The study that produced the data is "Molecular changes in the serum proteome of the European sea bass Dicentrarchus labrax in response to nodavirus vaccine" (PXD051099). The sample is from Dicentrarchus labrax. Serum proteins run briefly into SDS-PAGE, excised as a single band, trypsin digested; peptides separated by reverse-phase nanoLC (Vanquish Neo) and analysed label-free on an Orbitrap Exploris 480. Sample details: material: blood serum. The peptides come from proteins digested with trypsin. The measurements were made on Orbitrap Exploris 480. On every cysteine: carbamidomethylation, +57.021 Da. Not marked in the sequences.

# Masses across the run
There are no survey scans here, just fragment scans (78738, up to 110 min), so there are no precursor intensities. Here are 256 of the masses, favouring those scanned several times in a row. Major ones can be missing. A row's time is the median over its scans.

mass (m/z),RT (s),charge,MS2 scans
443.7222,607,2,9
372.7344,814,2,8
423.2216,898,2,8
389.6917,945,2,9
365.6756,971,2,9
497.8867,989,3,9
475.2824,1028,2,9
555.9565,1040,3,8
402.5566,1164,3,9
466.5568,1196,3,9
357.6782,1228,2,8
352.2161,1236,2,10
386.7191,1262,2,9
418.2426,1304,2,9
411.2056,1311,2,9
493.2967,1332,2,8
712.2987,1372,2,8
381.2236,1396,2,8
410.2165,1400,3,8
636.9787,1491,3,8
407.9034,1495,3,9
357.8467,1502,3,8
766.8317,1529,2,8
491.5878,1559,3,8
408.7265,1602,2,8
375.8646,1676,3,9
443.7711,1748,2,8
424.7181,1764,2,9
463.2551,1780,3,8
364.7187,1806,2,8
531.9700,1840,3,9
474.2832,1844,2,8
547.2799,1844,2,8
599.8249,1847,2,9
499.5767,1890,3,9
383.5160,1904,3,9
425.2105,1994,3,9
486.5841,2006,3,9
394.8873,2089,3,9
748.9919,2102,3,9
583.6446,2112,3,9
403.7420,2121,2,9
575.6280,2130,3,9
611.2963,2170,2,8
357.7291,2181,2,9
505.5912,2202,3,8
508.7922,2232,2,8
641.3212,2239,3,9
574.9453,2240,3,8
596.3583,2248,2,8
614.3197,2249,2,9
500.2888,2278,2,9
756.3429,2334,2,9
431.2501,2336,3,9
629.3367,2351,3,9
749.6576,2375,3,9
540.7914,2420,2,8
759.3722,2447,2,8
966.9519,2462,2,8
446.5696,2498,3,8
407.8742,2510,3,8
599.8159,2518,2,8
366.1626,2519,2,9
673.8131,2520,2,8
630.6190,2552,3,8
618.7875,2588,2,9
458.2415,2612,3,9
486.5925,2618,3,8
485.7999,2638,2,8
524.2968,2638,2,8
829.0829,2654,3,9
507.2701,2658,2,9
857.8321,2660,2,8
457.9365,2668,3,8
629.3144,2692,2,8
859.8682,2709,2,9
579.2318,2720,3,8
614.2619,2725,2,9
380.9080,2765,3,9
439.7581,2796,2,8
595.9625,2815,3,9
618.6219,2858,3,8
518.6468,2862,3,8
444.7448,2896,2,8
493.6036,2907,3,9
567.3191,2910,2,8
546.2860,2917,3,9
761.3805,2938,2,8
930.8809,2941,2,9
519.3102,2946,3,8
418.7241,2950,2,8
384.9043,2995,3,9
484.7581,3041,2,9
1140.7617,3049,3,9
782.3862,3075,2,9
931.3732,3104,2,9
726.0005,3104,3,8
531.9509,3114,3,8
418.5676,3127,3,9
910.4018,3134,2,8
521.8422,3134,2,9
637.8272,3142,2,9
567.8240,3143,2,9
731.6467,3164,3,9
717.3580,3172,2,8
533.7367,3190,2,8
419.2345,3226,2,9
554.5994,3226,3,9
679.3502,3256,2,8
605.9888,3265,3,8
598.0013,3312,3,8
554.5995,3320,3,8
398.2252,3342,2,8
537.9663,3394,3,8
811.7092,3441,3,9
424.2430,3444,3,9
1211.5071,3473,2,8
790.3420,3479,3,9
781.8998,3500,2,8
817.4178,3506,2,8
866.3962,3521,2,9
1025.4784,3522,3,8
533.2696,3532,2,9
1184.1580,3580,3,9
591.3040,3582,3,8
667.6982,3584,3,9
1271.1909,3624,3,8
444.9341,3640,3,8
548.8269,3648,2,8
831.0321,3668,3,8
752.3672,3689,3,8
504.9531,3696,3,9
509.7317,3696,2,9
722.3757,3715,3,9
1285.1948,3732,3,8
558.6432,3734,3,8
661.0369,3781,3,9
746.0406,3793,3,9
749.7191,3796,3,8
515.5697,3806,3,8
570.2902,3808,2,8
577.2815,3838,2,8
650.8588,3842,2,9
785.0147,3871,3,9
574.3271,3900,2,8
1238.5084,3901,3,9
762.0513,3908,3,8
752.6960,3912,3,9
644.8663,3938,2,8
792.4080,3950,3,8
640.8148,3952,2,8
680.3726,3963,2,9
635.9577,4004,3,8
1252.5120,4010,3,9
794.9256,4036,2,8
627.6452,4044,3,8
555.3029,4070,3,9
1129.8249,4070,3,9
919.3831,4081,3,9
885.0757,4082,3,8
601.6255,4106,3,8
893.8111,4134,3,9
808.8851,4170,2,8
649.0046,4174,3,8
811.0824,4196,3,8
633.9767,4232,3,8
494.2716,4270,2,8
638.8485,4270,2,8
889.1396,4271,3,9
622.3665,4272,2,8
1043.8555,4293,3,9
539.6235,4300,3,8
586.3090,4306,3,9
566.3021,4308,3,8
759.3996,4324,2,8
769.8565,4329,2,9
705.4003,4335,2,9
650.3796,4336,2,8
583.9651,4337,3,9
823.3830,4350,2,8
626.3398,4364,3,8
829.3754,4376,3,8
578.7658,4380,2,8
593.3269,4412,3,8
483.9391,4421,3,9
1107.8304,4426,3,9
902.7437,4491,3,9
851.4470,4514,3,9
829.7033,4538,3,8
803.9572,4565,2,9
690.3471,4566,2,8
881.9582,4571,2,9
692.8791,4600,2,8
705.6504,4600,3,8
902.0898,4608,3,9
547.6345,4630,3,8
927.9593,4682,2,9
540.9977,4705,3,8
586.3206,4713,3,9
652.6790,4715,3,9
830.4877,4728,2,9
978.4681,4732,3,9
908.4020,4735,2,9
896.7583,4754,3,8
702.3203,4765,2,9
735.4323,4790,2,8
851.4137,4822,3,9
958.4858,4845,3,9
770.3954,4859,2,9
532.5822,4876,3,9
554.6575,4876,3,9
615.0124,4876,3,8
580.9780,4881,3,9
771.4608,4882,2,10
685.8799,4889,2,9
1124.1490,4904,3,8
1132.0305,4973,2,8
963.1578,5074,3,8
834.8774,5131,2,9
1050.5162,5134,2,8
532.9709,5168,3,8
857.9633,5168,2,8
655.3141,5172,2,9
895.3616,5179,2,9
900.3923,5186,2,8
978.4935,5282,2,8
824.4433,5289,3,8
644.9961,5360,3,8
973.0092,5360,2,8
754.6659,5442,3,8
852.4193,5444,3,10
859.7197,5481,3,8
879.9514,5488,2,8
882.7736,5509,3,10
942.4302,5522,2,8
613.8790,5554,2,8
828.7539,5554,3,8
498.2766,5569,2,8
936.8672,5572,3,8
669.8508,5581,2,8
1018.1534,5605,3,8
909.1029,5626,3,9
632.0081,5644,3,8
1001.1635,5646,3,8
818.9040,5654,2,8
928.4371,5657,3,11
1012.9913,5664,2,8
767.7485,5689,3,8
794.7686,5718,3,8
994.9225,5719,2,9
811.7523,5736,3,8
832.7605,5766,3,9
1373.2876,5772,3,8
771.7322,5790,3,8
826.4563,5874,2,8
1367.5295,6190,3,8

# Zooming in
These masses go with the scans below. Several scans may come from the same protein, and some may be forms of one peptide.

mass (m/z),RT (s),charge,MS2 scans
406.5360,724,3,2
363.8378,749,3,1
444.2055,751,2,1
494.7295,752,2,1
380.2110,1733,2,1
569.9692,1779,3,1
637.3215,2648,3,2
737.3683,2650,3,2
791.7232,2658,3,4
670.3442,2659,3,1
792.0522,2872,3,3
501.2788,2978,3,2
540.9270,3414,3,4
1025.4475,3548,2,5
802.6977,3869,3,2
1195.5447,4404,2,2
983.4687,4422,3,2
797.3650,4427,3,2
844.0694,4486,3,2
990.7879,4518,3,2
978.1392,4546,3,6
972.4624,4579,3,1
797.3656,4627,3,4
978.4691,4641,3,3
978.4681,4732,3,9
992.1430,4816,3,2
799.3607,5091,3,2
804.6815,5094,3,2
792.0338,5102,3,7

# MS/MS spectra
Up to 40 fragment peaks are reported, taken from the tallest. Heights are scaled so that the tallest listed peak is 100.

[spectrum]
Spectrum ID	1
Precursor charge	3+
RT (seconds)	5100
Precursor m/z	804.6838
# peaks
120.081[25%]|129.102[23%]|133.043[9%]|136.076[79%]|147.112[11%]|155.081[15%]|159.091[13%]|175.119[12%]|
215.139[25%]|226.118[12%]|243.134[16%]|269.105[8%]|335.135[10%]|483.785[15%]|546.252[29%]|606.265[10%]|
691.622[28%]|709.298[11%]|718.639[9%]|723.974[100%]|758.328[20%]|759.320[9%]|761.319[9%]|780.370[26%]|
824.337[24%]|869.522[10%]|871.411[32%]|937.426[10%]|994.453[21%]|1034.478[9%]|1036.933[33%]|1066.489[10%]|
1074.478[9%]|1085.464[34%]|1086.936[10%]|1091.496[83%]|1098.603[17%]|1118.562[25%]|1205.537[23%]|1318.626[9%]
Candidate: LEPPEAQMECAPGALPEMFTR + a potassium ion in place of a proton (+37.956 Da) (site open) 0.40
Source protein: Cystatin kininogen-type domain-containing protein (kng1, A0A8P4KQN8), if the peptide is right
Peak annotations: 723.97: y_19+++; 1085.46: y_19++; 1036.93: y_18++; 691.62: y_18+++; 780.37: y_6+; 120.08: immonium F; 1118.56: y_10+; 215.14: a_2+; 824.34: y_14++; 243.13: b_2+; 175.12: y_1+; 226.12: int. APG; 133.04: immonium C(cam)

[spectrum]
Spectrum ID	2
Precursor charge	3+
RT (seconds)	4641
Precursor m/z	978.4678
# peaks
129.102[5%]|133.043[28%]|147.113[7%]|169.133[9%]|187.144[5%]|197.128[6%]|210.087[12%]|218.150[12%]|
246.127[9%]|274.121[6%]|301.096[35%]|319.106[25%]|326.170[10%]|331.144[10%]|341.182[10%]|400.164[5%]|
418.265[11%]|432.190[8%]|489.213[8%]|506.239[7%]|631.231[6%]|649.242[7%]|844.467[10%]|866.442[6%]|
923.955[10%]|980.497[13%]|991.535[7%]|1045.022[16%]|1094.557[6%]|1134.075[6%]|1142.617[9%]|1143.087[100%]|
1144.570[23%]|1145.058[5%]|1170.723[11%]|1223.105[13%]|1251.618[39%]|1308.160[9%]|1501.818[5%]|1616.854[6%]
Candidate: ASCLGCPVEIDDN[+0.9840]SEDLRSPLSVSIAK 0.98
Source protein: Cystatin kininogen-type domain-containing protein (kng1, A0A8P4KQN8)
Peak annotations: 1143.09: y_21++; 1251.62: y_23++; 301.10: b_3-H2O+; 133.04: immonium C(cam); 319.11: b_3+; 1045.02: y_19++; 1223.11: y_22++; 980.50: y_18++; 218.15: y_2+; 418.27: y_4+; 1170.72: y_11+; 326.17: int. PVE; 923.96: y_17++; 331.14: int. CLG; 246.13: int. CL-CO; 169.13: int. PV-CO; 1308.16: y_24++; 489.21: b_5+; 432.19: b_4+; 649.24: b_6+; 147.11: y_1+; 1134.08: y_21-H2O++; 274.12: int. CL; 197.13: int. PV; 1094.56: y_20++; 866.44: y_16++; 1616.85: y_15+; 631.23: b_6-H2O+; 1501.82: y_14+; 129.10: y_1-H2O+

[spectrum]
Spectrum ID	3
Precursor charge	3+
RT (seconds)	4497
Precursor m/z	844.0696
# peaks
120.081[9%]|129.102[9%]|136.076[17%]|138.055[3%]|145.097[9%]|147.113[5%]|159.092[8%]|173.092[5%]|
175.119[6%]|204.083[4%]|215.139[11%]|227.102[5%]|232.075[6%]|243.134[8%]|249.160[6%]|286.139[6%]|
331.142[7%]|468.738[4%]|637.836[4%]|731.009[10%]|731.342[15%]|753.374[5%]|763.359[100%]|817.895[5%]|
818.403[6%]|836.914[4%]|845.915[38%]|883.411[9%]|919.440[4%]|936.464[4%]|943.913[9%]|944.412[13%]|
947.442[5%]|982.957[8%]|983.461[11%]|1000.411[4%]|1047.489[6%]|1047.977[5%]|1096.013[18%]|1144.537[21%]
Candidate: LEPPEAQMECAPGALPEMFTRR 0.99
Source protein: Cystatin kininogen-type domain-containing protein (kng1, A0A8P4KQN8)
Peak annotations: 763.36: y_20+++; 1144.54: y_20++; 1096.01: y_19++; 731.34: y_19+++ isotope; 983.46: y_17++ isotope; 215.14: a_2+; 731.01: y_19+++; 120.08: immonium F; 883.41: y_15++; 982.96: y_17++; 243.13: b_2+; 331.14: int. AQM; 1047.49: y_18++; 175.12: y_1+; 818.40: y_14++ isotope; 817.90: y_14++; 753.37: y_13++; 947.44: y_16++; 919.44: y_7-NH3+; 468.74: y_7++; 637.84: y_11++; 936.46: y_7+

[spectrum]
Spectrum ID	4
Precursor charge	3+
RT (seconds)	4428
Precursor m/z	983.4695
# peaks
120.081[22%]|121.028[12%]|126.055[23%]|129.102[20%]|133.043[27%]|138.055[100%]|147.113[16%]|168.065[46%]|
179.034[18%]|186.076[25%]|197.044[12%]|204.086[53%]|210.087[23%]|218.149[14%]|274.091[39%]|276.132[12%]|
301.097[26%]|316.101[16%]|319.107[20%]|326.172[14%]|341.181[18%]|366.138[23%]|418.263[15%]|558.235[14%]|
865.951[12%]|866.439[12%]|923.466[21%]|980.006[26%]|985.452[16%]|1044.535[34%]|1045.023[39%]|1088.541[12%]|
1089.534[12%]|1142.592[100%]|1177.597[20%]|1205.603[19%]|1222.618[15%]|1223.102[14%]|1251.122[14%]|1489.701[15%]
Candidate: unassigned

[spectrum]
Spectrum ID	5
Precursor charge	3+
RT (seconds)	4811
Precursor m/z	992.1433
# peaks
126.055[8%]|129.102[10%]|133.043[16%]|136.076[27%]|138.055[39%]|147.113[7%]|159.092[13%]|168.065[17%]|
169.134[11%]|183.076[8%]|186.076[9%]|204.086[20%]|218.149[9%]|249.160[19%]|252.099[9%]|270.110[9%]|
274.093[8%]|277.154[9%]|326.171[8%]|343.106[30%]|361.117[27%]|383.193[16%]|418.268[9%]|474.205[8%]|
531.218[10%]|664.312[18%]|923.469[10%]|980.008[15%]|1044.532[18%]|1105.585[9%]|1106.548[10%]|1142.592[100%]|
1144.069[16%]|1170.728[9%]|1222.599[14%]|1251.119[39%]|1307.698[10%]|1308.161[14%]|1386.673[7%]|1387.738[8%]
Candidate: [+42.0106]-ASCLGCPVEIDDNSEDLRSPLSVSIAK 0.40
Source protein: Cystatin kininogen-type domain-containing protein (kng1, A0A8P4KQN8), if the peptide is right
Peak annotations: 1142.59: y_21++; 1251.12: y_23++; 343.11: b_3-H2O+; 361.12: b_3+; 1044.53: y_19++; 133.04: immonium C(cam); 980.01: y_18++; 1222.60: y_22++; 923.47: y_17++; 531.22: b_5+; 129.10: y_1-H2O+; 418.27: y_4+; 1170.73: y_11+; 218.15: y_2+; 474.21: b_4+; 326.17: int. PVE; 183.08: b_2-H2O+; 147.11: y_1+

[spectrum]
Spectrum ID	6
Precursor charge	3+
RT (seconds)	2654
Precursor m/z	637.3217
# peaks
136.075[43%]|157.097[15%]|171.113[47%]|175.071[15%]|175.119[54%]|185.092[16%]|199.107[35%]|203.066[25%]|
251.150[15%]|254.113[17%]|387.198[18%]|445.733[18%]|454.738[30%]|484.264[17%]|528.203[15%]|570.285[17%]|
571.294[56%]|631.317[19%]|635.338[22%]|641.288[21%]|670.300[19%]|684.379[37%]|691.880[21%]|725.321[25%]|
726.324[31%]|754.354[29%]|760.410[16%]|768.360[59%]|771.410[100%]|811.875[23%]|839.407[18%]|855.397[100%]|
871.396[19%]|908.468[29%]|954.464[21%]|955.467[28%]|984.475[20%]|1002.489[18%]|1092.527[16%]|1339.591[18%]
Candidate: SDSTHLFTLHSISHATR 0.99
Source protein: Cystatin kininogen-type domain-containing protein (kng1, A0A8P4KQN8)
Peak annotations: 771.41: y_7+; 571.29: y_5+; 175.12: y_1+; 684.38: y_6+; 454.74: y_8++; 908.47: y_8+; 203.07: b_2+; 635.34: y_11++; 691.88: y_12++; 641.29: b_6+; 984.48: b_9-H2O+; 871.40: b_8-H2O+; 631.32: precursor-H2O+++; 1002.49: b_9+; 445.73: y_8-H2O++; 484.26: y_4+; 760.41: y_13++; 528.20: b_5+; 175.07: a_2+; 251.15: int. HL

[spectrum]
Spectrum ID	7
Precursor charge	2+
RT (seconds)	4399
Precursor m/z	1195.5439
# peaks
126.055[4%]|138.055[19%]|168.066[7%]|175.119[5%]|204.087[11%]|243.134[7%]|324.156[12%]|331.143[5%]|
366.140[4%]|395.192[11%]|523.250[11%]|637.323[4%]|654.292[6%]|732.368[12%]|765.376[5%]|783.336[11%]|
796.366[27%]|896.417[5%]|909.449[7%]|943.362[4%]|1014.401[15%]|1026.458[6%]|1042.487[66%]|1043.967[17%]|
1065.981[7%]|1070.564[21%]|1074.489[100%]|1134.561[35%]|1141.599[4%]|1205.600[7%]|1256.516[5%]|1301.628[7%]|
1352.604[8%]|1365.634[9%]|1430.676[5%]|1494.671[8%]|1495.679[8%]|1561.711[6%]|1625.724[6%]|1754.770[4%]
Relative to scan 3, the neutral mass is about 140.11 Da lighter. Recurring here: that scan's b_2+ and y_1+. Shifted by that mass, divided by the ion's charge: scan 3's y_7+ to 796.37 (y_6+ here), y_20++ to 1074.49 (y_19++ here).
Candidate: LEPPEAQMECAPGALPEM[+15.9949]FTR 0.99
Source protein: Cystatin kininogen-type domain-containing protein (kng1, A0A8P4KQN8)
Peak annotations: 1074.49: y_19++; 1042.49: y_19-CH4SO++; 1134.56: y_10+; 796.37: y_6+; 1070.56: y_10-CH4SO+; 732.37: y_6-CH4SO+; 324.16: int. EPP; 395.19: int. PPEA; 523.25: int. PPEAQ; 1365.63: y_12+; 1495.68: y_13+ isotope; 1494.67: y_13+; 1205.60: y_11+; 909.45: y_7+; 1065.98: y_19-NH3++; 243.13: b_2+; 1301.63: y_12-CH4SO+; 1625.72: y_14+; 1561.71: y_14-CH4SO+; 654.29: int. PPEAQM; 765.38: b_7+; 175.12: y_1+; 896.42: b_8+; 331.14: int. AQM; 1430.68: y_13-CH4SO+; 1256.52: b_11+; 1141.60: y_11-CH4SO+; 637.32: b_6+

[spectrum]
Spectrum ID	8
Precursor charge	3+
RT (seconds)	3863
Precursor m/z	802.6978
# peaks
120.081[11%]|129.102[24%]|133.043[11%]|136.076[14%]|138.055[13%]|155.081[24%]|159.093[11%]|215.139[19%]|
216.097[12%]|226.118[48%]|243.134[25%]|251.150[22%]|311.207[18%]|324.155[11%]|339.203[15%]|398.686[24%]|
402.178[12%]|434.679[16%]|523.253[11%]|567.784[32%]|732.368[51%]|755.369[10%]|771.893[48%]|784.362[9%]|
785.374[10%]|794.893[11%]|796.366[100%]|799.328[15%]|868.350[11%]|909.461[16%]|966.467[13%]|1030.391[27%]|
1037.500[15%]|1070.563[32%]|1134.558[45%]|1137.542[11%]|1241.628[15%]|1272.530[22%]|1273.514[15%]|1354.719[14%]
Compared with scan 7, this peptide measures about 16.00 Da heavier. Shared peaks include scan 7's b_2+, y_6+ and y_10+. Moved by the same mass: that scan's b_11+ to 1272.53.
Candidate: LEPPEAQM[+15.9949]ECAPGALPEM[+15.9949]FTR 0.90
Source protein: Cystatin kininogen-type domain-containing protein (kng1, A0A8P4KQN8)
Peak annotations: 796.37: y_6+; 732.37: y_6-CH4SO+; 226.12: int. APG; 1134.56: y_10+; 1070.56: y_10-CH4SO+; 567.78: y_10++; 243.13: b_2+; 398.69: y_6++; 1272.53: b_11+; 215.14: a_2+; 339.20: int. PGAL; 1037.50: y_9+; 133.04: immonium C(cam); 523.25: int. PPEAQ; 120.08: immonium F; 324.16: int. EPP

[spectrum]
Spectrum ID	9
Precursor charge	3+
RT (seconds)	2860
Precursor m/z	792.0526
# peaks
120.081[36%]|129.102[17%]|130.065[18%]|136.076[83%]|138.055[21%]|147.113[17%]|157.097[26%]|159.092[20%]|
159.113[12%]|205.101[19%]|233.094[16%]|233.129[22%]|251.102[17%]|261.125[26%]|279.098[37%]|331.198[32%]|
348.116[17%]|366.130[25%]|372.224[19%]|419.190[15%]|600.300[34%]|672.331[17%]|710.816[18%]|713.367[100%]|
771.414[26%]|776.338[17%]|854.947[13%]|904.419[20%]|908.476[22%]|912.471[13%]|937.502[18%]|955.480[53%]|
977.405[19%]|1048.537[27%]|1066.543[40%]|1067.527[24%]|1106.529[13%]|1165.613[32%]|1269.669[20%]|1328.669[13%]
Candidate: YN[+0.9840]SVSDSTHLFTLHSISHATR 0.85
Source protein: Cystatin kininogen-type domain-containing protein (kng1, A0A8P4KQN8)
Peak annotations: 136.08: immonium Y; 955.48: y_17++; 279.10: b_2+; 120.08: immonium F; 1048.54: y_19++; 771.41: y_7+; 366.13: b_3+; 908.48: y_8+; 1269.67: y_11+; 348.12: b_3-H2O+; 251.10: a_2+

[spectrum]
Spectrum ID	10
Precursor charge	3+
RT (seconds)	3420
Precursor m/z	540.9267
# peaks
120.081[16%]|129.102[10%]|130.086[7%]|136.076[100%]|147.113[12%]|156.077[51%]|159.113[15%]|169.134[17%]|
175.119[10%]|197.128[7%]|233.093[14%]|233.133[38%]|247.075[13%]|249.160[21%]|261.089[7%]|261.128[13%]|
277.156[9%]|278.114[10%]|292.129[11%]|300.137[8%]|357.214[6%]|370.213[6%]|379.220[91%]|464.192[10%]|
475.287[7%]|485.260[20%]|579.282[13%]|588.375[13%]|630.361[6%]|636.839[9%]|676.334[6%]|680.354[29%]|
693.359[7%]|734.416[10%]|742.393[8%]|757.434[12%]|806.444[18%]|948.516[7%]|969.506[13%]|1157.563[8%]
Candidate: YNSVSDSTHLFTLH 0.80
Source protein: Cystatin kininogen-type domain-containing protein (kng1, A0A8P4KQN8), if the peptide is right
Peak annotations: 136.08: immonium Y; 156.08: y_1+; 120.08: immonium F; 579.28: y_10++; 278.11: b_2+; 1157.56: y_10+; 261.09: b_2-NH3+; 370.21: y_3+; 630.36: y_5+

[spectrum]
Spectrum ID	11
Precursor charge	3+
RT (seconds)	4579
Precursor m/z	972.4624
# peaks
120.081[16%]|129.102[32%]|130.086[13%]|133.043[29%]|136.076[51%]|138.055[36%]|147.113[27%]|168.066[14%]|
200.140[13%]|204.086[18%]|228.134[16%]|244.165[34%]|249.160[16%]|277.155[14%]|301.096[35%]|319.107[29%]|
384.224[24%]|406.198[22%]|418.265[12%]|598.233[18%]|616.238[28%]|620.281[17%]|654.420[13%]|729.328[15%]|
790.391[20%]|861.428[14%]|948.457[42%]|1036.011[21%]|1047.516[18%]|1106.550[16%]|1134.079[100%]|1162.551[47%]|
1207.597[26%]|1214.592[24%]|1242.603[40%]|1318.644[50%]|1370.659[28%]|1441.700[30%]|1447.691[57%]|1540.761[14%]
Candidate: ASCLGCPVEIDDN[-17.0265]SEDLRSPLSVSIAK 0.30
Source protein: Cystatin kininogen-type domain-containing protein (kng1, A0A8P4KQN8), if the peptide is right
Peak annotations: 1134.08: y_21++; 1242.60: y_23++; 301.10: b_3-H2O+; 129.10: y_1-H2O+; 319.11: b_3+; 133.04: immonium C(cam); 147.11: y_1+; 1036.01: y_19++; 200.14: y_2-H2O+; 130.09: y_1-NH3+; 418.27: y_4+

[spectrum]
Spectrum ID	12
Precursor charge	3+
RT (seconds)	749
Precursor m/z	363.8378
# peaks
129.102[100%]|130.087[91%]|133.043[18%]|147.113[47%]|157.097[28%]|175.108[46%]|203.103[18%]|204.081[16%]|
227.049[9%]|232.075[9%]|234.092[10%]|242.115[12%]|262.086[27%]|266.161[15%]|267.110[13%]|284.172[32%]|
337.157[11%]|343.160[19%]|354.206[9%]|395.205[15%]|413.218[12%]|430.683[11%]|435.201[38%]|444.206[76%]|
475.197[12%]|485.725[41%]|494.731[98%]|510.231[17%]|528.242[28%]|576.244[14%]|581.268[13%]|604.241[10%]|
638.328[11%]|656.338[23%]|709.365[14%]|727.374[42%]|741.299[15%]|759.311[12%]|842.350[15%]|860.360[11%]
Candidate: TTCAKDEHK 0.99
Source protein: Cystatin kininogen-type domain-containing protein (kng1, A0A8P4KQN8)
Peak annotations: 129.10: y_1-H2O+; 494.73: y_8++; 130.09: y_1-NH3+; 444.21: y_7++; 147.11: y_1+; 175.11: a_2+; 727.37: y_6+; 485.73: y_8-H2O++; 435.20: y_7-H2O++; 284.17: y_2+; 528.24: y_4+; 262.09: int. TC; 656.34: y_5+; 203.10: b_2+; 133.04: immonium C(cam); 510.23: y_4-H2O+; 204.08: int. CA-CO; 395.21: y_3-H2O+; 266.16: y_2-H2O+; 709.37: y_6-H2O+; 267.11: int. EH; 475.20: int. CAKD; 413.22: y_3+; 638.33: y_5-H2O+; 234.09: int. TC-CO; 232.08: int. CA

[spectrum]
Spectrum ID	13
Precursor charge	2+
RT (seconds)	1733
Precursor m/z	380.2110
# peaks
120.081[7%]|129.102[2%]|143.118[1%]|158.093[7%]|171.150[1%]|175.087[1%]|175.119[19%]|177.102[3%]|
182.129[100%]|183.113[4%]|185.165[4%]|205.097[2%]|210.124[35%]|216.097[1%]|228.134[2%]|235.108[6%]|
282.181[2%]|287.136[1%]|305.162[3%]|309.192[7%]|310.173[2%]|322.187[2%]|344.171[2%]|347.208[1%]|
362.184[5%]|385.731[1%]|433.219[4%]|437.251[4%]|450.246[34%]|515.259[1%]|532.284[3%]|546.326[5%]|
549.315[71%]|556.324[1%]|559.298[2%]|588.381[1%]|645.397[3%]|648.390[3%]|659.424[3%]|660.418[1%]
Candidate: [-17.0265]-QVVAGFR 0.99
Source protein: Cystatin kininogen-type domain-containing protein (kng1, A0A8P4KQN8)
Peak annotations: 549.32: y_5+; 450.25: y_4+; 175.12: y_1+; 120.08: immonium F; 158.09: y_1-NH3+; 362.18: y_3-NH3+; 183.11: a_2+; 433.22: y_4-NH3+; 177.10: int. GF-CO; 532.28: y_5-NH3+; 305.16: y_2-NH3+; 205.10: int. GF; 310.17: b_3+; 282.18: a_3+; 322.19: y_2+; 228.13: int. VAG

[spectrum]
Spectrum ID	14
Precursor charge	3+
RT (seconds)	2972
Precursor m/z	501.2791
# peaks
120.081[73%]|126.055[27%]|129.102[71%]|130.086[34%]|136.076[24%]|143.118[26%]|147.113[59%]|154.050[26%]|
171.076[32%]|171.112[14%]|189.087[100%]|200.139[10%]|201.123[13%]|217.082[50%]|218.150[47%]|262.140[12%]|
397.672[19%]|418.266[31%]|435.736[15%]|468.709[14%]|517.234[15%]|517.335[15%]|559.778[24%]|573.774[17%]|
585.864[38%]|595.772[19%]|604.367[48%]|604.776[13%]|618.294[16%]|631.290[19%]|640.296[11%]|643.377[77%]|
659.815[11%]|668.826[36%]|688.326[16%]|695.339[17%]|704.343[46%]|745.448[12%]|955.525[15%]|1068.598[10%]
Relative to scan 2, this peptide measures about 1431.57 Da lighter. The peaks in common include that scan's y_1+, y_2+ and y_4+.
Candidate: SEDLRSPLSVSIAK 0.99
Source protein: Cystatin kininogen-type domain-containing protein (kng1, A0A8P4KQN8)
Peak annotations: 189.09: a_2+; 643.38: y_12++; 129.10: y_1-H2O+; 147.11: y_1+; 217.08: b_2+; 604.37: y_6+; 218.15: y_2+; 585.86: y_11++; 130.09: y_1-NH3+; 418.27: y_4+; 688.33: b_6+; 517.34: y_5+; 201.12: y_2-NH3+; 200.14: y_2-H2O+

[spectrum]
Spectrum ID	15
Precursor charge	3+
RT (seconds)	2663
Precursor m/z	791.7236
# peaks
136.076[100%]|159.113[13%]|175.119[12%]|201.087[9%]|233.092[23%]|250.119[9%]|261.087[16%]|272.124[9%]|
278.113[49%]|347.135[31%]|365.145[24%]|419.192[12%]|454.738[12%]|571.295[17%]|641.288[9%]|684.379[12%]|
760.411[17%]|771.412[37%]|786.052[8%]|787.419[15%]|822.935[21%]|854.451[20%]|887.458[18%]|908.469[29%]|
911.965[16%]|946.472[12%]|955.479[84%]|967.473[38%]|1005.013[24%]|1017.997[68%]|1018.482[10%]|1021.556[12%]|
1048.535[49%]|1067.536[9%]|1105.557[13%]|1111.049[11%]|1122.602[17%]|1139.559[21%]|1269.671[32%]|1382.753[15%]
Against scan 9, the neutral mass is about 0.99 Da lighter. The peaks in common include that scan's y_7+, y_8+, y_11+, y_17++ and y_19++. Shifted by that mass: that scan's b_2+ to 278.11, b_3+ to 365.15.
Candidate: YNSVSDSTHLFTLHSISHATR 0.99
Source protein: Cystatin kininogen-type domain-containing protein (kng1, A0A8P4KQN8)
Peak annotations: 136.08: immonium Y; 955.48: y_17++; 278.11: b_2+; 1048.54: y_19++; 771.41: y_7+; 1269.67: y_11+; 347.14: b_3-H2O+; 908.47: y_8+; 365.15: b_3+; 1005.01: y_18++; 854.45: y_15++; 1122.60: y_10+; 571.30: y_5+; 760.41: y_13++; 911.97: y_16++; 261.09: b_2-NH3+; 1382.75: y_12+; 1105.56: y_20++; 175.12: y_1+; 454.74: y_8++; 1021.56: y_9+; 684.38: y_6+; 946.47: y_17-H2O++; 250.12: a_2+; 786.05: precursor-NH3+++

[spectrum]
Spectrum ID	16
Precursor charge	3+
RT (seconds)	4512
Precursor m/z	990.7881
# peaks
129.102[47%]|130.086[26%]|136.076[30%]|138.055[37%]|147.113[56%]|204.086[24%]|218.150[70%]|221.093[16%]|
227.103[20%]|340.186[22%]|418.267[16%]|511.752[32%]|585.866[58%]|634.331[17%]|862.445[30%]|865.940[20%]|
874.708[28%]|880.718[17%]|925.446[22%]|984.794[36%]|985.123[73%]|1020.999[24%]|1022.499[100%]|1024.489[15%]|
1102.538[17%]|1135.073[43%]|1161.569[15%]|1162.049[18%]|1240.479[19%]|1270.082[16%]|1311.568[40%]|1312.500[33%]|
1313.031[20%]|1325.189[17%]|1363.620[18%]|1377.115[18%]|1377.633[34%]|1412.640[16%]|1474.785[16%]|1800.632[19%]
Candidate: ASCLGCPVEIDDNSEDLRSPLSVSIAK and a calcium ion in place of two protons (+37.947 Da), position not fixed by the fragments 0.40
Source protein: Cystatin kininogen-type domain-containing protein (kng1, A0A8P4KQN8), if the peptide is right
Peak annotations: 985.12: precursor-NH3+++; 218.15: y_2+; 585.87: y_11++; 147.11: y_1+; 129.10: y_1-H2O+; 1311.57: b_24-H2O++; 984.79: precursor-H2O+++; 130.09: y_1-NH3+; 865.94: y_16++; 1800.63: b_16+; 1240.48: b_11+; 1377.12: b_25++; 1270.08: y_23++; 418.27: y_4+; 1412.64: b_26++; 1161.57: y_21++

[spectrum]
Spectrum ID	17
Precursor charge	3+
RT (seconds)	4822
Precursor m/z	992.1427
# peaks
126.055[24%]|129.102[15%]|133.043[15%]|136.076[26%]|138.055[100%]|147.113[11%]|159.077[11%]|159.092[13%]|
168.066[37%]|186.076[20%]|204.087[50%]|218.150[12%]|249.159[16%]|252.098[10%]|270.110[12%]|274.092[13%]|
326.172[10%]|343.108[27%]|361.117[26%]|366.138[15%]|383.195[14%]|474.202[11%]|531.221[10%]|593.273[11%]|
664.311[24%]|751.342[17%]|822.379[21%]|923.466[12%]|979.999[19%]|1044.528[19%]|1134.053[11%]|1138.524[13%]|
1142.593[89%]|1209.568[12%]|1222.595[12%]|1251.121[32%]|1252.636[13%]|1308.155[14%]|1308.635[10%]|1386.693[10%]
Candidate: [+42.0106]-ASCLGCPVEIDDNSEDLRSPLSVSIAK 0.35
Source protein: Cystatin kininogen-type domain-containing protein (kng1, A0A8P4KQN8), if the peptide is right
Peak annotations: 1142.59: y_21++; 1251.12: y_23++; 343.11: b_3-H2O+; 361.12: b_3+; 1044.53: y_19++; 980.00: y_18++; 133.04: immonium C(cam); 129.10: y_1-H2O+; 923.47: y_17++; 1222.60: y_22++; 218.15: y_2+; 474.20: b_4+; 147.11: y_1+; 326.17: int. PVE; 531.22: b_5+

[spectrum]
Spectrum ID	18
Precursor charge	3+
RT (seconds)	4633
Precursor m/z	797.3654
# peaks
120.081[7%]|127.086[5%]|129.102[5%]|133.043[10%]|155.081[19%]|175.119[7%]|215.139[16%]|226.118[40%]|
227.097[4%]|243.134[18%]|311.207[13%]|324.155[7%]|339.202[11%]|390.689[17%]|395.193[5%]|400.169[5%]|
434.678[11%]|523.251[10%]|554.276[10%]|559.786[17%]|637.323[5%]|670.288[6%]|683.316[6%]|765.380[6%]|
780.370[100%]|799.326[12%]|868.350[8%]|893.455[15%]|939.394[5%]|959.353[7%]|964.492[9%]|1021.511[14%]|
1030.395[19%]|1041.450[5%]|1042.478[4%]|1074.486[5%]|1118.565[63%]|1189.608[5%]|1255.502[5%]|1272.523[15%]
The same neutral mass as scan 7, at another charge, but 4 min later. A modification may sit on another residue here, which would move the fragments between the two sites. Shared peaks include that scan's b_2+, b_6+, b_7+, y_1+ and y_19++.
Candidate: LEPPEAQM[+15.9949]ECAPGALPEMFTR 0.99
Source protein: Cystatin kininogen-type domain-containing protein (kng1, A0A8P4KQN8)
Peak annotations: 780.37: y_6+; 1118.57: y_10+; 226.12: int. APG; 155.08: int. PG; 243.13: b_2+; 559.79: y_10++; 390.69: y_6++; 215.14: a_2+; 1272.52: b_11+; 893.46: y_7+; 1021.51: y_9+; 339.20: int. PGAL; 554.28: y_4+; 133.04: immonium C(cam); 523.25: int. PPEAQ; 964.49: y_8+; 120.08: immonium F; 324.16: int. EPP; 175.12: y_1+; 765.38: b_7+; 683.32: y_5+; 670.29: int. PPEAQM[+15.9949]; 1255.50: b_11-NH3+; 1074.49: y_19++; 395.19: int. PPEA; 127.09: int. PG-CO; 637.32: b_6+; 1189.61: y_11+; 1041.45: b_9+; 1042.48: y_19-CH4SO++

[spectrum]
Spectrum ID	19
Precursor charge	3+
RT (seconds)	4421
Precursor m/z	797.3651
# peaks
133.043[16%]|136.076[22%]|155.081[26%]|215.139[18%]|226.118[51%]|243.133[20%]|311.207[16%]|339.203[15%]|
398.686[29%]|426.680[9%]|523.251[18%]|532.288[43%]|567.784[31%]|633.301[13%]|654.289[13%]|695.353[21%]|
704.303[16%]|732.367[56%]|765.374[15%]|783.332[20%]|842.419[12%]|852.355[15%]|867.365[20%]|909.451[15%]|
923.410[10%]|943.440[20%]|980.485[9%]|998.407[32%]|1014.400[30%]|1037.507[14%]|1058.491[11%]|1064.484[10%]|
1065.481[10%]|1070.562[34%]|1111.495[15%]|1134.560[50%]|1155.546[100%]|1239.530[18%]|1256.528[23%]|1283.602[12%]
The same neutral mass as scan 7, at another charge and at about the same time. Recurring here: scan 7's b_2+, b_7+, b_11+, y_7+ and y_10+.
Candidate: LEPPEAQMECAPGALPEM[+15.9949]FTR 0.90
Source protein: Cystatin kininogen-type domain-containing protein (kng1, A0A8P4KQN8)
Peak annotations: 732.37: y_6-CH4SO+; 226.12: int. APG; 1134.56: y_10+; 1070.56: y_10-CH4SO+; 567.78: y_10++; 398.69: y_6++; 1256.53: b_11+; 243.13: b_2+; 523.25: int. PPEAQ; 215.14: a_2+; 133.04: immonium C(cam); 909.45: y_7+; 765.37: b_7+; 339.20: int. PGAL; 1037.51: y_9+; 654.29: int. PPEAQM; 1065.48: y_19-H2O++; 980.49: y_8+

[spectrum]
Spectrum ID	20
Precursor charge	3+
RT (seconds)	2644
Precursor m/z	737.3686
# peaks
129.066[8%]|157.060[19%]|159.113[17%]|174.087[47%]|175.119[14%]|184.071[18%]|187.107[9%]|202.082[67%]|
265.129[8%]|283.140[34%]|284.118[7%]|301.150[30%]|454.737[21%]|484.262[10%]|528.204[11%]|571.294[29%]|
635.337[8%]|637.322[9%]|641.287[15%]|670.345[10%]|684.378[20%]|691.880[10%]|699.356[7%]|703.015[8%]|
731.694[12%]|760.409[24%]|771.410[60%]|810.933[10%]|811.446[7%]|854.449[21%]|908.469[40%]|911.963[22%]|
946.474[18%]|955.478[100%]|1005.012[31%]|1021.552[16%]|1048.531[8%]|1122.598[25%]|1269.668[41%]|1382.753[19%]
Compared with scan 15, this peptide measures about 163.07 Da lighter. Recurring here: that scan's y_11+, y_12+, y_13++, y_15++, y_16++, y_17++, y_18++ and y_19++. Shifted by that mass: that scan's b_3+ to 202.08 (b_2+ here).
Candidate: NSVSDSTHLFTLHSISHATR 0.99
Source protein: Cystatin kininogen-type domain-containing protein (kng1, A0A8P4KQN8)
Peak annotations: 955.48: y_17++; 202.08: b_2+; 771.41: y_7+; 174.09: a_2+; 1269.67: y_11+; 908.47: y_8+; 283.14: b_3-H2O+; 1005.01: y_18++; 301.15: b_3+; 571.29: y_5+; 1122.60: y_10+; 760.41: y_13++; 911.96: y_16++; 454.74: y_8++; 854.45: y_15++; 684.38: y_6+; 1382.75: y_12+; 946.47: y_17-H2O++; 184.07: b_2-H2O+; 159.11: int. SV-CO; 1021.55: y_9+; 175.12: y_1+; 731.69: precursor-NH3+++; 691.88: y_12++; 484.26: y_4+; 810.93: y_14++; 670.35: y_18+++; 637.32: y_17+++; 187.11: int. SV; 635.34: y_11++; 1048.53: y_19++; 699.36: y_19+++

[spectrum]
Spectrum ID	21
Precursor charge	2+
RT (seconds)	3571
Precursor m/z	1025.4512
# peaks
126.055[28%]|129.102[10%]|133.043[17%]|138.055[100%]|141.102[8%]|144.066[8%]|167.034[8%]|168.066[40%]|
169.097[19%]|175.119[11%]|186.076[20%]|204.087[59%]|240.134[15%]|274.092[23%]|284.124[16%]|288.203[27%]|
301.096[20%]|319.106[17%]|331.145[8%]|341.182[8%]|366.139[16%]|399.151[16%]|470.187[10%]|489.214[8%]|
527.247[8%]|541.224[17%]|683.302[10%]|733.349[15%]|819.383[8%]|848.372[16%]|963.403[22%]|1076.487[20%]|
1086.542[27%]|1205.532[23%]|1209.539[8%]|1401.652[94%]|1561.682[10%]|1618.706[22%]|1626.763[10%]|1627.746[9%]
Compared with scan 2, this peptide measures about 883.49 Da lighter. The peaks in common include that scan's b_3+ and b_5+. Moved by the same mass: scan 2's y_15+ to 733.35 (y_6+ here).
Candidate: ASCLGCPVEIDDNSEDLR 0.99
Source protein: Cystatin kininogen-type domain-containing protein (kng1, A0A8P4KQN8)
Peak annotations: 1401.65: y_12+; 288.20: y_2+; 1205.53: y_10+; 1618.71: y_14+; 963.40: y_8+; 301.10: b_3-H2O+; 1076.49: y_9+; 319.11: b_3+; 133.04: immonium C(cam); 848.37: y_7+; 733.35: y_6+; 175.12: y_1+; 1561.68: y_13+; 489.21: b_5+; 331.15: int. CLG

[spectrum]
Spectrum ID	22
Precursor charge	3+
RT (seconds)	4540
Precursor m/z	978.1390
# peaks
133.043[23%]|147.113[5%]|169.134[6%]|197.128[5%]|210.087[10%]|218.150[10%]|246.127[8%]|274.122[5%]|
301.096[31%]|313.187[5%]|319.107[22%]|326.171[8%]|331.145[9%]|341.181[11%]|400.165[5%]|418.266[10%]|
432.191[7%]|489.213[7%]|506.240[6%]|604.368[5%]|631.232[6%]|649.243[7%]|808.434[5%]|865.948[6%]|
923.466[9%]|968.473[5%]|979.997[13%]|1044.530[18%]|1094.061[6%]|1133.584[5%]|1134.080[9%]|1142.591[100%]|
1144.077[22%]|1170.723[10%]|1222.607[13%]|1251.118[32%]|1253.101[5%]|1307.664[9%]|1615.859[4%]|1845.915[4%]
Relative to scan 2, the neutral mass is about 0.99 Da lighter. Shared peaks include that scan's b_3+, b_4+, b_5+, b_6+, y_1+, y_2+, y_4+ and y_11+. Shifted by that mass, divided by the ion's charge: scan 2's y_15+ to 1615.86, y_16++ to 865.95, y_17++ to 923.47, y_18++ to 980.00, y_19++ to 1044.53.
Candidate: ASCLGCPVEIDDNSEDLRSPLSVSIAK 0.99
Source protein: Cystatin kininogen-type domain-containing protein (kng1, A0A8P4KQN8)
Peak annotations: 1142.59: y_21++; 1251.12: y_23++; 301.10: b_3-H2O+; 133.04: immonium C(cam); 319.11: b_3+; 1044.53: y_19++; 1222.61: y_22++; 980.00: y_18++; 418.27: y_4+; 218.15: y_2+; 1170.72: y_11+; 923.47: y_17++; 1307.66: y_24++; 331.15: int. CLG; 1134.08: y_21-NH3++; 246.13: int. CL-CO; 326.17: int. PVE; 432.19: b_4+; 489.21: b_5+; 649.24: b_6+; 865.95: y_16++; 631.23: b_6-H2O+; 169.13: int. PV-CO; 1094.06: y_20++; 147.11: y_1+; 808.43: y_15++; 1133.58: y_21-H2O++; 197.13: int. PV; 274.12: int. CL; 604.37: y_6+; 1615.86: y_15+; 1845.92: y_17+

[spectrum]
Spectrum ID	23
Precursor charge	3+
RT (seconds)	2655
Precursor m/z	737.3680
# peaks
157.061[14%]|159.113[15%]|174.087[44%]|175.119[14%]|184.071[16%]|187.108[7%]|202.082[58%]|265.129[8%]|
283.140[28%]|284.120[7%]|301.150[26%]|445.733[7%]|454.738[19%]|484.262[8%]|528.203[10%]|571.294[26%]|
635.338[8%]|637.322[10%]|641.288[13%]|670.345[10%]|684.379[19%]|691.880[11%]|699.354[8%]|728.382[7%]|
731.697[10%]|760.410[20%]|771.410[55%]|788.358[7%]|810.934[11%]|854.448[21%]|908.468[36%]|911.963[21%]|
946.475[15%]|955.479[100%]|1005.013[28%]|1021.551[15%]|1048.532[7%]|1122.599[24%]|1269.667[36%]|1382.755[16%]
Same precursor as scan 20 and at about the same time. Shared peaks include that scan's y_15++, y_16++, y_17++, y_17+++, y_18++, y_18+++, y_19++ and y_19+++.
Candidate: NSVSDSTHLFTLHSISHATR 0.99
Source protein: Cystatin kininogen-type domain-containing protein (kng1, A0A8P4KQN8)
Peak annotations: 955.48: y_17++; 202.08: b_2+; 771.41: y_7+; 174.09: a_2+; 1269.67: y_11+; 908.47: y_8+; 283.14: b_3-H2O+; 1005.01: y_18++; 571.29: y_5+; 301.15: b_3+; 1122.60: y_10+; 854.45: y_15++; 911.96: y_16++; 760.41: y_13++; 684.38: y_6+; 454.74: y_8++; 1382.76: y_12+; 184.07: b_2-H2O+; 946.48: y_17-H2O++; 1021.55: y_9+; 159.11: int. SV-CO; 175.12: y_1+; 810.93: y_14++; 691.88: y_12++; 731.70: precursor-NH3+++; 670.35: y_18+++; 637.32: y_17+++; 484.26: y_4+; 635.34: y_11++; 699.35: y_19+++; 187.11: int. SV; 1048.53: y_19++; 445.73: y_8-H2O++

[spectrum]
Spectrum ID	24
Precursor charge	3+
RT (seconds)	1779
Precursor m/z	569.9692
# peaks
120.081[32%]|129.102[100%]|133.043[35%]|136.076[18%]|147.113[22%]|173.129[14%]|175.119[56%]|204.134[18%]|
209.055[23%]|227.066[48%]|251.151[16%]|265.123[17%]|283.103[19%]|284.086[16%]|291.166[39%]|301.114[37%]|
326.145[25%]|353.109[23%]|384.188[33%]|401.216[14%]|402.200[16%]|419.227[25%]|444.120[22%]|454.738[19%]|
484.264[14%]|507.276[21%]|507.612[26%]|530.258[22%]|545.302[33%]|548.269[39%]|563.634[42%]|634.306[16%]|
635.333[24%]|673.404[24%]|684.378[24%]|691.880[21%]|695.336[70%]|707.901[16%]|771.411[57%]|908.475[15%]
Against scan 6, the neutral mass is about 202.06 Da lighter. Recurring here: scan 6's y_1+, y_4+, y_6+, y_7+, y_8+, y_8++, y_11++ and y_12++. Moved by the same mass: scan 6's b_5+ to 326.15 (b_3+ here).
Candidate: STHLFTLHSISHATR 0.99
Source protein: Cystatin kininogen-type domain-containing protein (kng1, A0A8P4KQN8)
Peak annotations: 771.41: y_7+; 175.12: y_1+; 120.08: immonium F; 507.61: y_13+++ isotope; 326.15: b_3+; 684.38: y_6+; 635.33: y_11++; 507.28: y_13+++; 691.88: y_12++; 454.74: y_8++; 908.48: y_8+; 484.26: y_4+

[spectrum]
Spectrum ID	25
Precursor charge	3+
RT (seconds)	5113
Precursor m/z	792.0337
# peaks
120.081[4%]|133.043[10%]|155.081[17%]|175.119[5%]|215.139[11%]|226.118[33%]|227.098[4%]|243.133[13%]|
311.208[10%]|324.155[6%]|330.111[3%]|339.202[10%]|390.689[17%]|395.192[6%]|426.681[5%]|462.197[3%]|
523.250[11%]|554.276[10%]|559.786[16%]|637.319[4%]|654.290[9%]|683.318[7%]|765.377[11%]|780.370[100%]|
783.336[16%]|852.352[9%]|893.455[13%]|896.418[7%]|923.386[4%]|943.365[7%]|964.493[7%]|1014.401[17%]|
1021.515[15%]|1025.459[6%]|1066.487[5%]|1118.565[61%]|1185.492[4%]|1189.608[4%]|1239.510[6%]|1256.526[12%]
Relative to scan 7, this peptide measures about 15.99 Da lighter. Shared peaks include scan 7's b_2+, b_6+, b_7+, b_8+, b_11+ and y_1+. Moved by the same mass, divided by the ion's charge: scan 7's y_6+ to 780.37, y_7+ to 893.46, y_10+ to 1118.57, y_11+ to 1189.61, y_19++ to 1066.49.
Candidate: LEPPEAQMECAPGALPEMFTR 0.99
Source protein: Cystatin kininogen-type domain-containing protein (kng1, A0A8P4KQN8)
Peak annotations: 780.37: y_6+; 1118.57: y_10+; 226.12: int. APG; 390.69: y_6++; 155.08: int. PG; 559.79: y_10++; 1021.52: y_9+; 893.46: y_7+; 243.13: b_2+; 1256.53: b_11+; 215.14: a_2+; 765.38: b_7+; 523.25: int. PPEAQ; 339.20: int. PGAL; 554.28: y_4+; 133.04: immonium C(cam); 654.29: int. PPEAQM; 896.42: b_8+; 964.49: y_8+; 683.32: y_5+; 324.16: int. EPP; 395.19: int. PPEA; 1239.51: b_11-NH3+; 1025.46: b_9+; 1066.49: y_19++; 175.12: y_1+; 1189.61: y_11+; 1185.49: b_10+; 120.08: immonium F; 637.32: b_6+

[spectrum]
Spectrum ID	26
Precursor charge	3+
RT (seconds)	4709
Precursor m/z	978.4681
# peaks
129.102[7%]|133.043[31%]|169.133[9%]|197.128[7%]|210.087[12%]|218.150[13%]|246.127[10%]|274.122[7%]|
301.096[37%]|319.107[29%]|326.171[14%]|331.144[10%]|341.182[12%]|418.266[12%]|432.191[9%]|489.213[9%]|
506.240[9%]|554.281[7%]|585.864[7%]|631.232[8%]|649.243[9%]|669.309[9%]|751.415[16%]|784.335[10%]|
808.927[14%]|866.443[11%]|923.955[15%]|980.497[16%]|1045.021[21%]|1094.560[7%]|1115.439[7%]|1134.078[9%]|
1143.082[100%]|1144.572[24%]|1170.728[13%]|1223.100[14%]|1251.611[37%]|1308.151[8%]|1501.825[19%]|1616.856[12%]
Same precursor as scan 2. The peaks in common include that scan's y_17++, y_18++, y_19++, y_20++, y_21++, y_22++, y_23++ and y_24++.
Candidate: ASCLGCPVEIDDN[+0.9840]SEDLRSPLSVSIAK 0.99
Source protein: Cystatin kininogen-type domain-containing protein (kng1, A0A8P4KQN8)
Peak annotations: 1143.08: y_21++; 301.10: b_3-H2O+; 1251.61: y_23++; 133.04: immonium C(cam); 319.11: b_3+; 1045.02: y_19++; 1501.83: y_14+; 751.42: y_14++; 980.50: y_18++; 923.96: y_17++; 326.17: int. PVE; 808.93: y_15++; 1223.10: y_22++; 218.15: y_2+; 1170.73: y_11+; 418.27: y_4+; 1616.86: y_15+; 866.44: y_16++; 246.13: int. CL-CO; 331.14: int. CLG; 649.24: b_6+; 489.21: b_5+; 169.13: int. PV-CO; 432.19: b_4+; 1134.08: y_21-H2O++; 669.31: int. PVEIDD; 631.23: b_6-H2O+; 1308.15: y_24++; 585.86: y_11++; 197.13: int. PV; 1094.56: y_20++; 129.10: y_1-H2O+; 274.12: int. CL; 554.28: int. PVEID

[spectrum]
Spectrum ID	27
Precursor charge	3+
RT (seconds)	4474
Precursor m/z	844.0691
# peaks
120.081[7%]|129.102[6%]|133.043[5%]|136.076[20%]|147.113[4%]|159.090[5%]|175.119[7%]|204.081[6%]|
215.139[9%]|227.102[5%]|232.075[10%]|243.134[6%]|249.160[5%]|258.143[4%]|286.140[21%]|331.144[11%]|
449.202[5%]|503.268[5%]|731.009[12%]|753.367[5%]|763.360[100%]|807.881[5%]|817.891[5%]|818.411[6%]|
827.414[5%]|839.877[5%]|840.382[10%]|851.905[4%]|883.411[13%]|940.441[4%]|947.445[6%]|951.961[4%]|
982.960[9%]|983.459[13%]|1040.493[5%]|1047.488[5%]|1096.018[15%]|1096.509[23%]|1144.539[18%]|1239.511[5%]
The same precursor as scan 3 and at about the same time. Recurring here: that scan's y_15++, y_16++, y_17++, y_18++, y_19++, y_19+++, y_20++ and y_20+++.
Candidate: LEPPEAQMECAPGALPEMFTRR 0.90
Source protein: Cystatin kininogen-type domain-containing protein (kng1, A0A8P4KQN8)
Peak annotations: 763.36: y_20+++; 1144.54: y_20++; 1096.02: y_19++; 983.46: y_17++ isotope; 883.41: y_15++; 731.01: y_19+++; 331.14: int. AQM; 982.96: y_17++; 215.14: a_2+; 120.08: immonium F; 175.12: y_1+; 947.45: y_16++; 243.13: b_2+; 1239.51: b_11-NH3+; 1047.49: y_18++; 817.89: y_14++; 753.37: y_13++; 133.04: immonium C(cam)

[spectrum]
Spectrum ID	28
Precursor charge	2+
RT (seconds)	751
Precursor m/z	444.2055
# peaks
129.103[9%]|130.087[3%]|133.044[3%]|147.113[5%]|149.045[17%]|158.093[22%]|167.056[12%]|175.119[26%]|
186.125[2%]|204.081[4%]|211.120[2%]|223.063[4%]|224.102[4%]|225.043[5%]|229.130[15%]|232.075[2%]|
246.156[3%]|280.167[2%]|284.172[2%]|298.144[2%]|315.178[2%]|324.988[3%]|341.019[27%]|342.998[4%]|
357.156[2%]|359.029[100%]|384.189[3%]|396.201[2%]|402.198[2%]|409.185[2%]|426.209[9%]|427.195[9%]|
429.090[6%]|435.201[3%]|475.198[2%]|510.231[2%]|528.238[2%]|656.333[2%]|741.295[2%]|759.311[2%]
Relative to scan 12, the neutral mass is about 202.10 Da lighter. Shared peaks include scan 12's y_1+, y_2+, y_4+ and y_5+.
Candidate: CAKDEHK 0.75
Source protein: Cystatin kininogen-type domain-containing protein (kng1, A0A8P4KQN8), if the peptide is right
Peak annotations: 129.10: y_1-H2O+; 147.11: y_1+; 204.08: a_2+; 130.09: y_1-NH3+; 435.20: precursor-H2O++; 133.04: a_1+; 656.33: y_5+; 510.23: y_4-H2O+; 528.24: y_4+; 741.30: b_6+; 284.17: y_2+; 232.08: b_2+; 475.20: b_4+

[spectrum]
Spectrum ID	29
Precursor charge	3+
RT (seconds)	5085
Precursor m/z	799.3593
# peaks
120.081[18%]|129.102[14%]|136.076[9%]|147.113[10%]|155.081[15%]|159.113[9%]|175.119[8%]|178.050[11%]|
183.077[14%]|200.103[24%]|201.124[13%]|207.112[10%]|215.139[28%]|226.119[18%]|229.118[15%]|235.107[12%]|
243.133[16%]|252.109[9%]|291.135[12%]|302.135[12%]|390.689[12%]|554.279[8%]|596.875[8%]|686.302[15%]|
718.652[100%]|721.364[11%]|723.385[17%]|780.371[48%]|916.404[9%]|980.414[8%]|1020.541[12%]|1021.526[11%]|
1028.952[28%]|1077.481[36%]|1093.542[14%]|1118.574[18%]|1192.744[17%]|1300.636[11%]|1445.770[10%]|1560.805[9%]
Candidate: LEPPEAQMECAPGALPEMFTR with a sodium ion in place of a proton (+21.982 Da); the site is not settled 0.40
Source protein: Cystatin kininogen-type domain-containing protein (kng1, A0A8P4KQN8), if the peptide is right
Peak annotations: 718.65: y_19+++; 780.37: y_6+; 1077.48: y_19++; 215.14: a_2+; 1028.95: y_18++; 1118.57: y_10+; 120.08: immonium F; 226.12: int. APG; 243.13: b_2+; 686.30: y_18+++; 390.69: y_6++; 1021.53: y_9+; 175.12: y_1+; 980.41: y_17++; 554.28: y_4+

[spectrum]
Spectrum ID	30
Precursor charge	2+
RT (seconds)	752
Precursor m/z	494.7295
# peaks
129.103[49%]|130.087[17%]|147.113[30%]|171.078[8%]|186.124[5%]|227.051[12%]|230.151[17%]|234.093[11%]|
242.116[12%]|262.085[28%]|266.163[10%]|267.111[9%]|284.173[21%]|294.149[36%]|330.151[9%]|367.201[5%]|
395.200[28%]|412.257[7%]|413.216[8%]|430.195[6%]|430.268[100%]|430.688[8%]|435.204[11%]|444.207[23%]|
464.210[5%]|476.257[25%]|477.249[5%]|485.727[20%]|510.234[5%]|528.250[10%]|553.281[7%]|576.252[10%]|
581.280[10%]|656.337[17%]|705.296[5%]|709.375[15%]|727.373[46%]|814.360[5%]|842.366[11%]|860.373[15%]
Relative to scan 12, this peptide measures about 101.05 Da lighter. Recurring here: that scan's y_1+, y_2+, y_3+, y_4+, y_5+, y_6+ and y_7++.
Candidate: TCAKDEHK 0.99
Source protein: Cystatin kininogen-type domain-containing protein (kng1, A0A8P4KQN8)
Peak annotations: 129.10: y_1-H2O+; 727.37: y_6+; 147.11: y_1+; 395.20: y_3-H2O+; 262.09: b_2+; 444.21: y_7++; 284.17: y_2+; 485.73: precursor-H2O++; 130.09: y_1-NH3+; 656.34: y_5+; 709.38: y_6-H2O+; 234.09: a_2+; 435.20: y_7-H2O++; 576.25: b_5+; 528.25: y_4+; 266.16: y_2-H2O+; 267.11: int. EH; 413.22: y_3+; 510.23: y_4-H2O+; 705.30: b_6+

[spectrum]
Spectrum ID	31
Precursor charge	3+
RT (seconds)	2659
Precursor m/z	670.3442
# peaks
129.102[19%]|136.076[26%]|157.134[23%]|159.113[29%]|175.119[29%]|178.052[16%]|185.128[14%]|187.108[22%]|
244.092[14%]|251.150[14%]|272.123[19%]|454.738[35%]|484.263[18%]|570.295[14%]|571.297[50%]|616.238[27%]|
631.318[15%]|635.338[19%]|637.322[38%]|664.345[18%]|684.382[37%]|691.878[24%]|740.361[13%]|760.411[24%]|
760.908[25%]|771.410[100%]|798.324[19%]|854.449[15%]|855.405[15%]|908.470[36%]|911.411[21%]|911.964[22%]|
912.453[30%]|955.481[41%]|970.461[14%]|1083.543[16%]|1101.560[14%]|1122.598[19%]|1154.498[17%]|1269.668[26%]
Compared with scan 6, this peptide measures about 99.07 Da heavier. The peaks in common include that scan's y_5+, y_6+, y_7+, y_8+, y_8++, y_11++, y_12++ and y_13++. Moved by the same mass: scan 6's b_6+ to 740.36 (b_7+ here), b_9+ to 1101.56 (b_10+ here).
Candidate: VSDSTHLFTLHSISHATR 0.99
Source protein: Cystatin kininogen-type domain-containing protein (kng1, A0A8P4KQN8)
Peak annotations: 771.41: y_7+; 571.30: y_5+; 955.48: y_17++; 637.32: y_17+++; 684.38: y_6+; 908.47: y_8+; 454.74: y_8++; 159.11: a_2+; 175.12: y_1+; 1269.67: y_11+; 760.91: y_13++ isotope; 691.88: y_12++; 760.41: y_13++; 187.11: b_2+; 911.96: y_16++; 1122.60: y_10+; 635.34: y_11++; 664.35: precursor-H2O+++; 484.26: y_4+; 1083.54: b_10-H2O+; 854.45: y_15++; 1101.56: b_10+; 970.46: b_9-H2O+; 251.15: int. HL; 740.36: b_7+

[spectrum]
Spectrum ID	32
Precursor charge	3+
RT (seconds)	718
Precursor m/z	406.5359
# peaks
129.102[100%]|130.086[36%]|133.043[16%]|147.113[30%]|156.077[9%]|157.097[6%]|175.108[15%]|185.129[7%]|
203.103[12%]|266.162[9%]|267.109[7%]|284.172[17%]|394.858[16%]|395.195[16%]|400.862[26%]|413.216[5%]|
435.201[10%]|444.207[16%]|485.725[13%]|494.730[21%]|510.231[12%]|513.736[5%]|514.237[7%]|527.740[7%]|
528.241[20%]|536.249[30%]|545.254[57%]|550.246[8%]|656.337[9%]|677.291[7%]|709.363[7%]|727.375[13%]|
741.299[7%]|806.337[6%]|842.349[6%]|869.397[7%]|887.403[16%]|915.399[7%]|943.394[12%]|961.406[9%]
Against scan 12, the neutral mass is about 128.09 Da heavier. Recurring here: that scan's y_1+, y_2+, y_3+, y_4+, y_5+, y_6+, y_7++ and y_8++.
Candidate: KTTCAKDEHK 0.99
Source protein: Cystatin kininogen-type domain-containing protein (kng1, A0A8P4KQN8)
Peak annotations: 129.10: y_1-H2O+; 545.25: y_9++; 130.09: y_1-NH3+; 147.11: y_1+; 536.25: b_9++; 400.86: precursor-NH3+++; 494.73: y_8++; 528.24: y_4+; 284.17: y_2+; 444.21: y_7++; 133.04: immonium C(cam); 887.40: y_7+; 175.11: int. TT-CO; 727.38: y_6+; 485.73: y_8-H2O++; 510.23: y_4-H2O+; 203.10: int. TT; 435.20: y_7-H2O++; 656.34: y_5+; 266.16: y_2-H2O+; 267.11: int. EH; 527.74: b_9-NH3++; 709.36: y_6-H2O+; 869.40: y_7-H2O+; 157.10: b_3-H2O++; 413.22: y_3+

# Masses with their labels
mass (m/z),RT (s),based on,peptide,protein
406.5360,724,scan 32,KTTCAKDEHK,kng1
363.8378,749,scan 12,TTCAKDEHK,kng1
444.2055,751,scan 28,CAKDEHK (uncertain),"kng1, if the peptide is right"
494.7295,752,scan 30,TCAKDEHK,kng1
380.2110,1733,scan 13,[-17.0265]-QVVAGFR,kng1
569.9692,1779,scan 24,STHLFTLHSISHATR,kng1
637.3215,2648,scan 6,SDSTHLFTLHSISHATR,kng1
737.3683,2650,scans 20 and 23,NSVSDSTHLFTLHSISHATR,kng1
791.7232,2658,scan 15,YNSVSDSTHLFTLHSISHATR,kng1
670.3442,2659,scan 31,VSDSTHLFTLHSISHATR,kng1
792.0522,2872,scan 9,YN[+0.9840]SVSDSTHLFTLHSISHATR,kng1
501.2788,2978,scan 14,SEDLRSPLSVSIAK,kng1
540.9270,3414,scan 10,YNSVSDSTHLFTLH (uncertain),"kng1, if the peptide is right"
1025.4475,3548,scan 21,ASCLGCPVEIDDNSEDLR,kng1
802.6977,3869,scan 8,LEPPEAQM[+15.9949]ECAPGALPEM[+15.9949]FTR,kng1
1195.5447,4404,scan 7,LEPPEAQMECAPGALPEM[+15.9949]FTR,kng1
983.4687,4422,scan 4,unknown,-
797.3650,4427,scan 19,LEPPEAQMECAPGALPEM[+15.9949]FTR,kng1
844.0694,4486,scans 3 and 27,LEPPEAQMECAPGALPEMFTRR,kng1
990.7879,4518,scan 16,ASCLGCPVEIDDNSEDLRSPLSVSIAK with a calcium ion in place of two protons (+37.947 Da) (unlocalised) (only a guess),"kng1, if the peptide is right"
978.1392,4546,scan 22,ASCLGCPVEIDDNSEDLRSPLSVSIAK,kng1
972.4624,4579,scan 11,ASCLGCPVEIDDN[-17.0265]SEDLRSPLSVSIAK (only a guess),"kng1, if the peptide is right"
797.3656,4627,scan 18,LEPPEAQM[+15.9949]ECAPGALPEMFTR,kng1
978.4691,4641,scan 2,ASCLGCPVEIDDN[+0.9840]SEDLRSPLSVSIAK,kng1
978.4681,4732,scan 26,ASCLGCPVEIDDN[+0.9840]SEDLRSPLSVSIAK,kng1
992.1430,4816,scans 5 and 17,[+42.0106]-ASCLGCPVEIDDNSEDLRSPLSVSIAK (only a guess),"kng1, if the peptide is right"
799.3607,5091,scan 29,LEPPEAQMECAPGALPEMFTR with a sodium ion in place of a proton (+21.982 Da); the site is not settled (only a guess),"kng1, if the peptide is right"
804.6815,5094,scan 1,"LEPPEAQMECAPGALPEMFTR and a potassium ion in place of a proton (+37.956 Da), position not fixed by the fragments (only a guess)","kng1, if the peptide is right"
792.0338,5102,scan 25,LEPPEAQMECAPGALPEMFTR,kng1

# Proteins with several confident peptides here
- Scans 2, 3, 6, 7, 8, 9, 12, 13, 14, 15, 18, 19, 20, 21, 22, 23, 24, 25, 26, 27, 30, 31 and 32: 14 peptides of Cystatin kininogen-type domain-containing protein (kng1, A0A8P4KQN8). These scans cover residues 223-277, 286-295 and 324-345 of its 449 residues. Scans 1, 5, 10, 11, 16, 17, 28 and 29 may belong here too.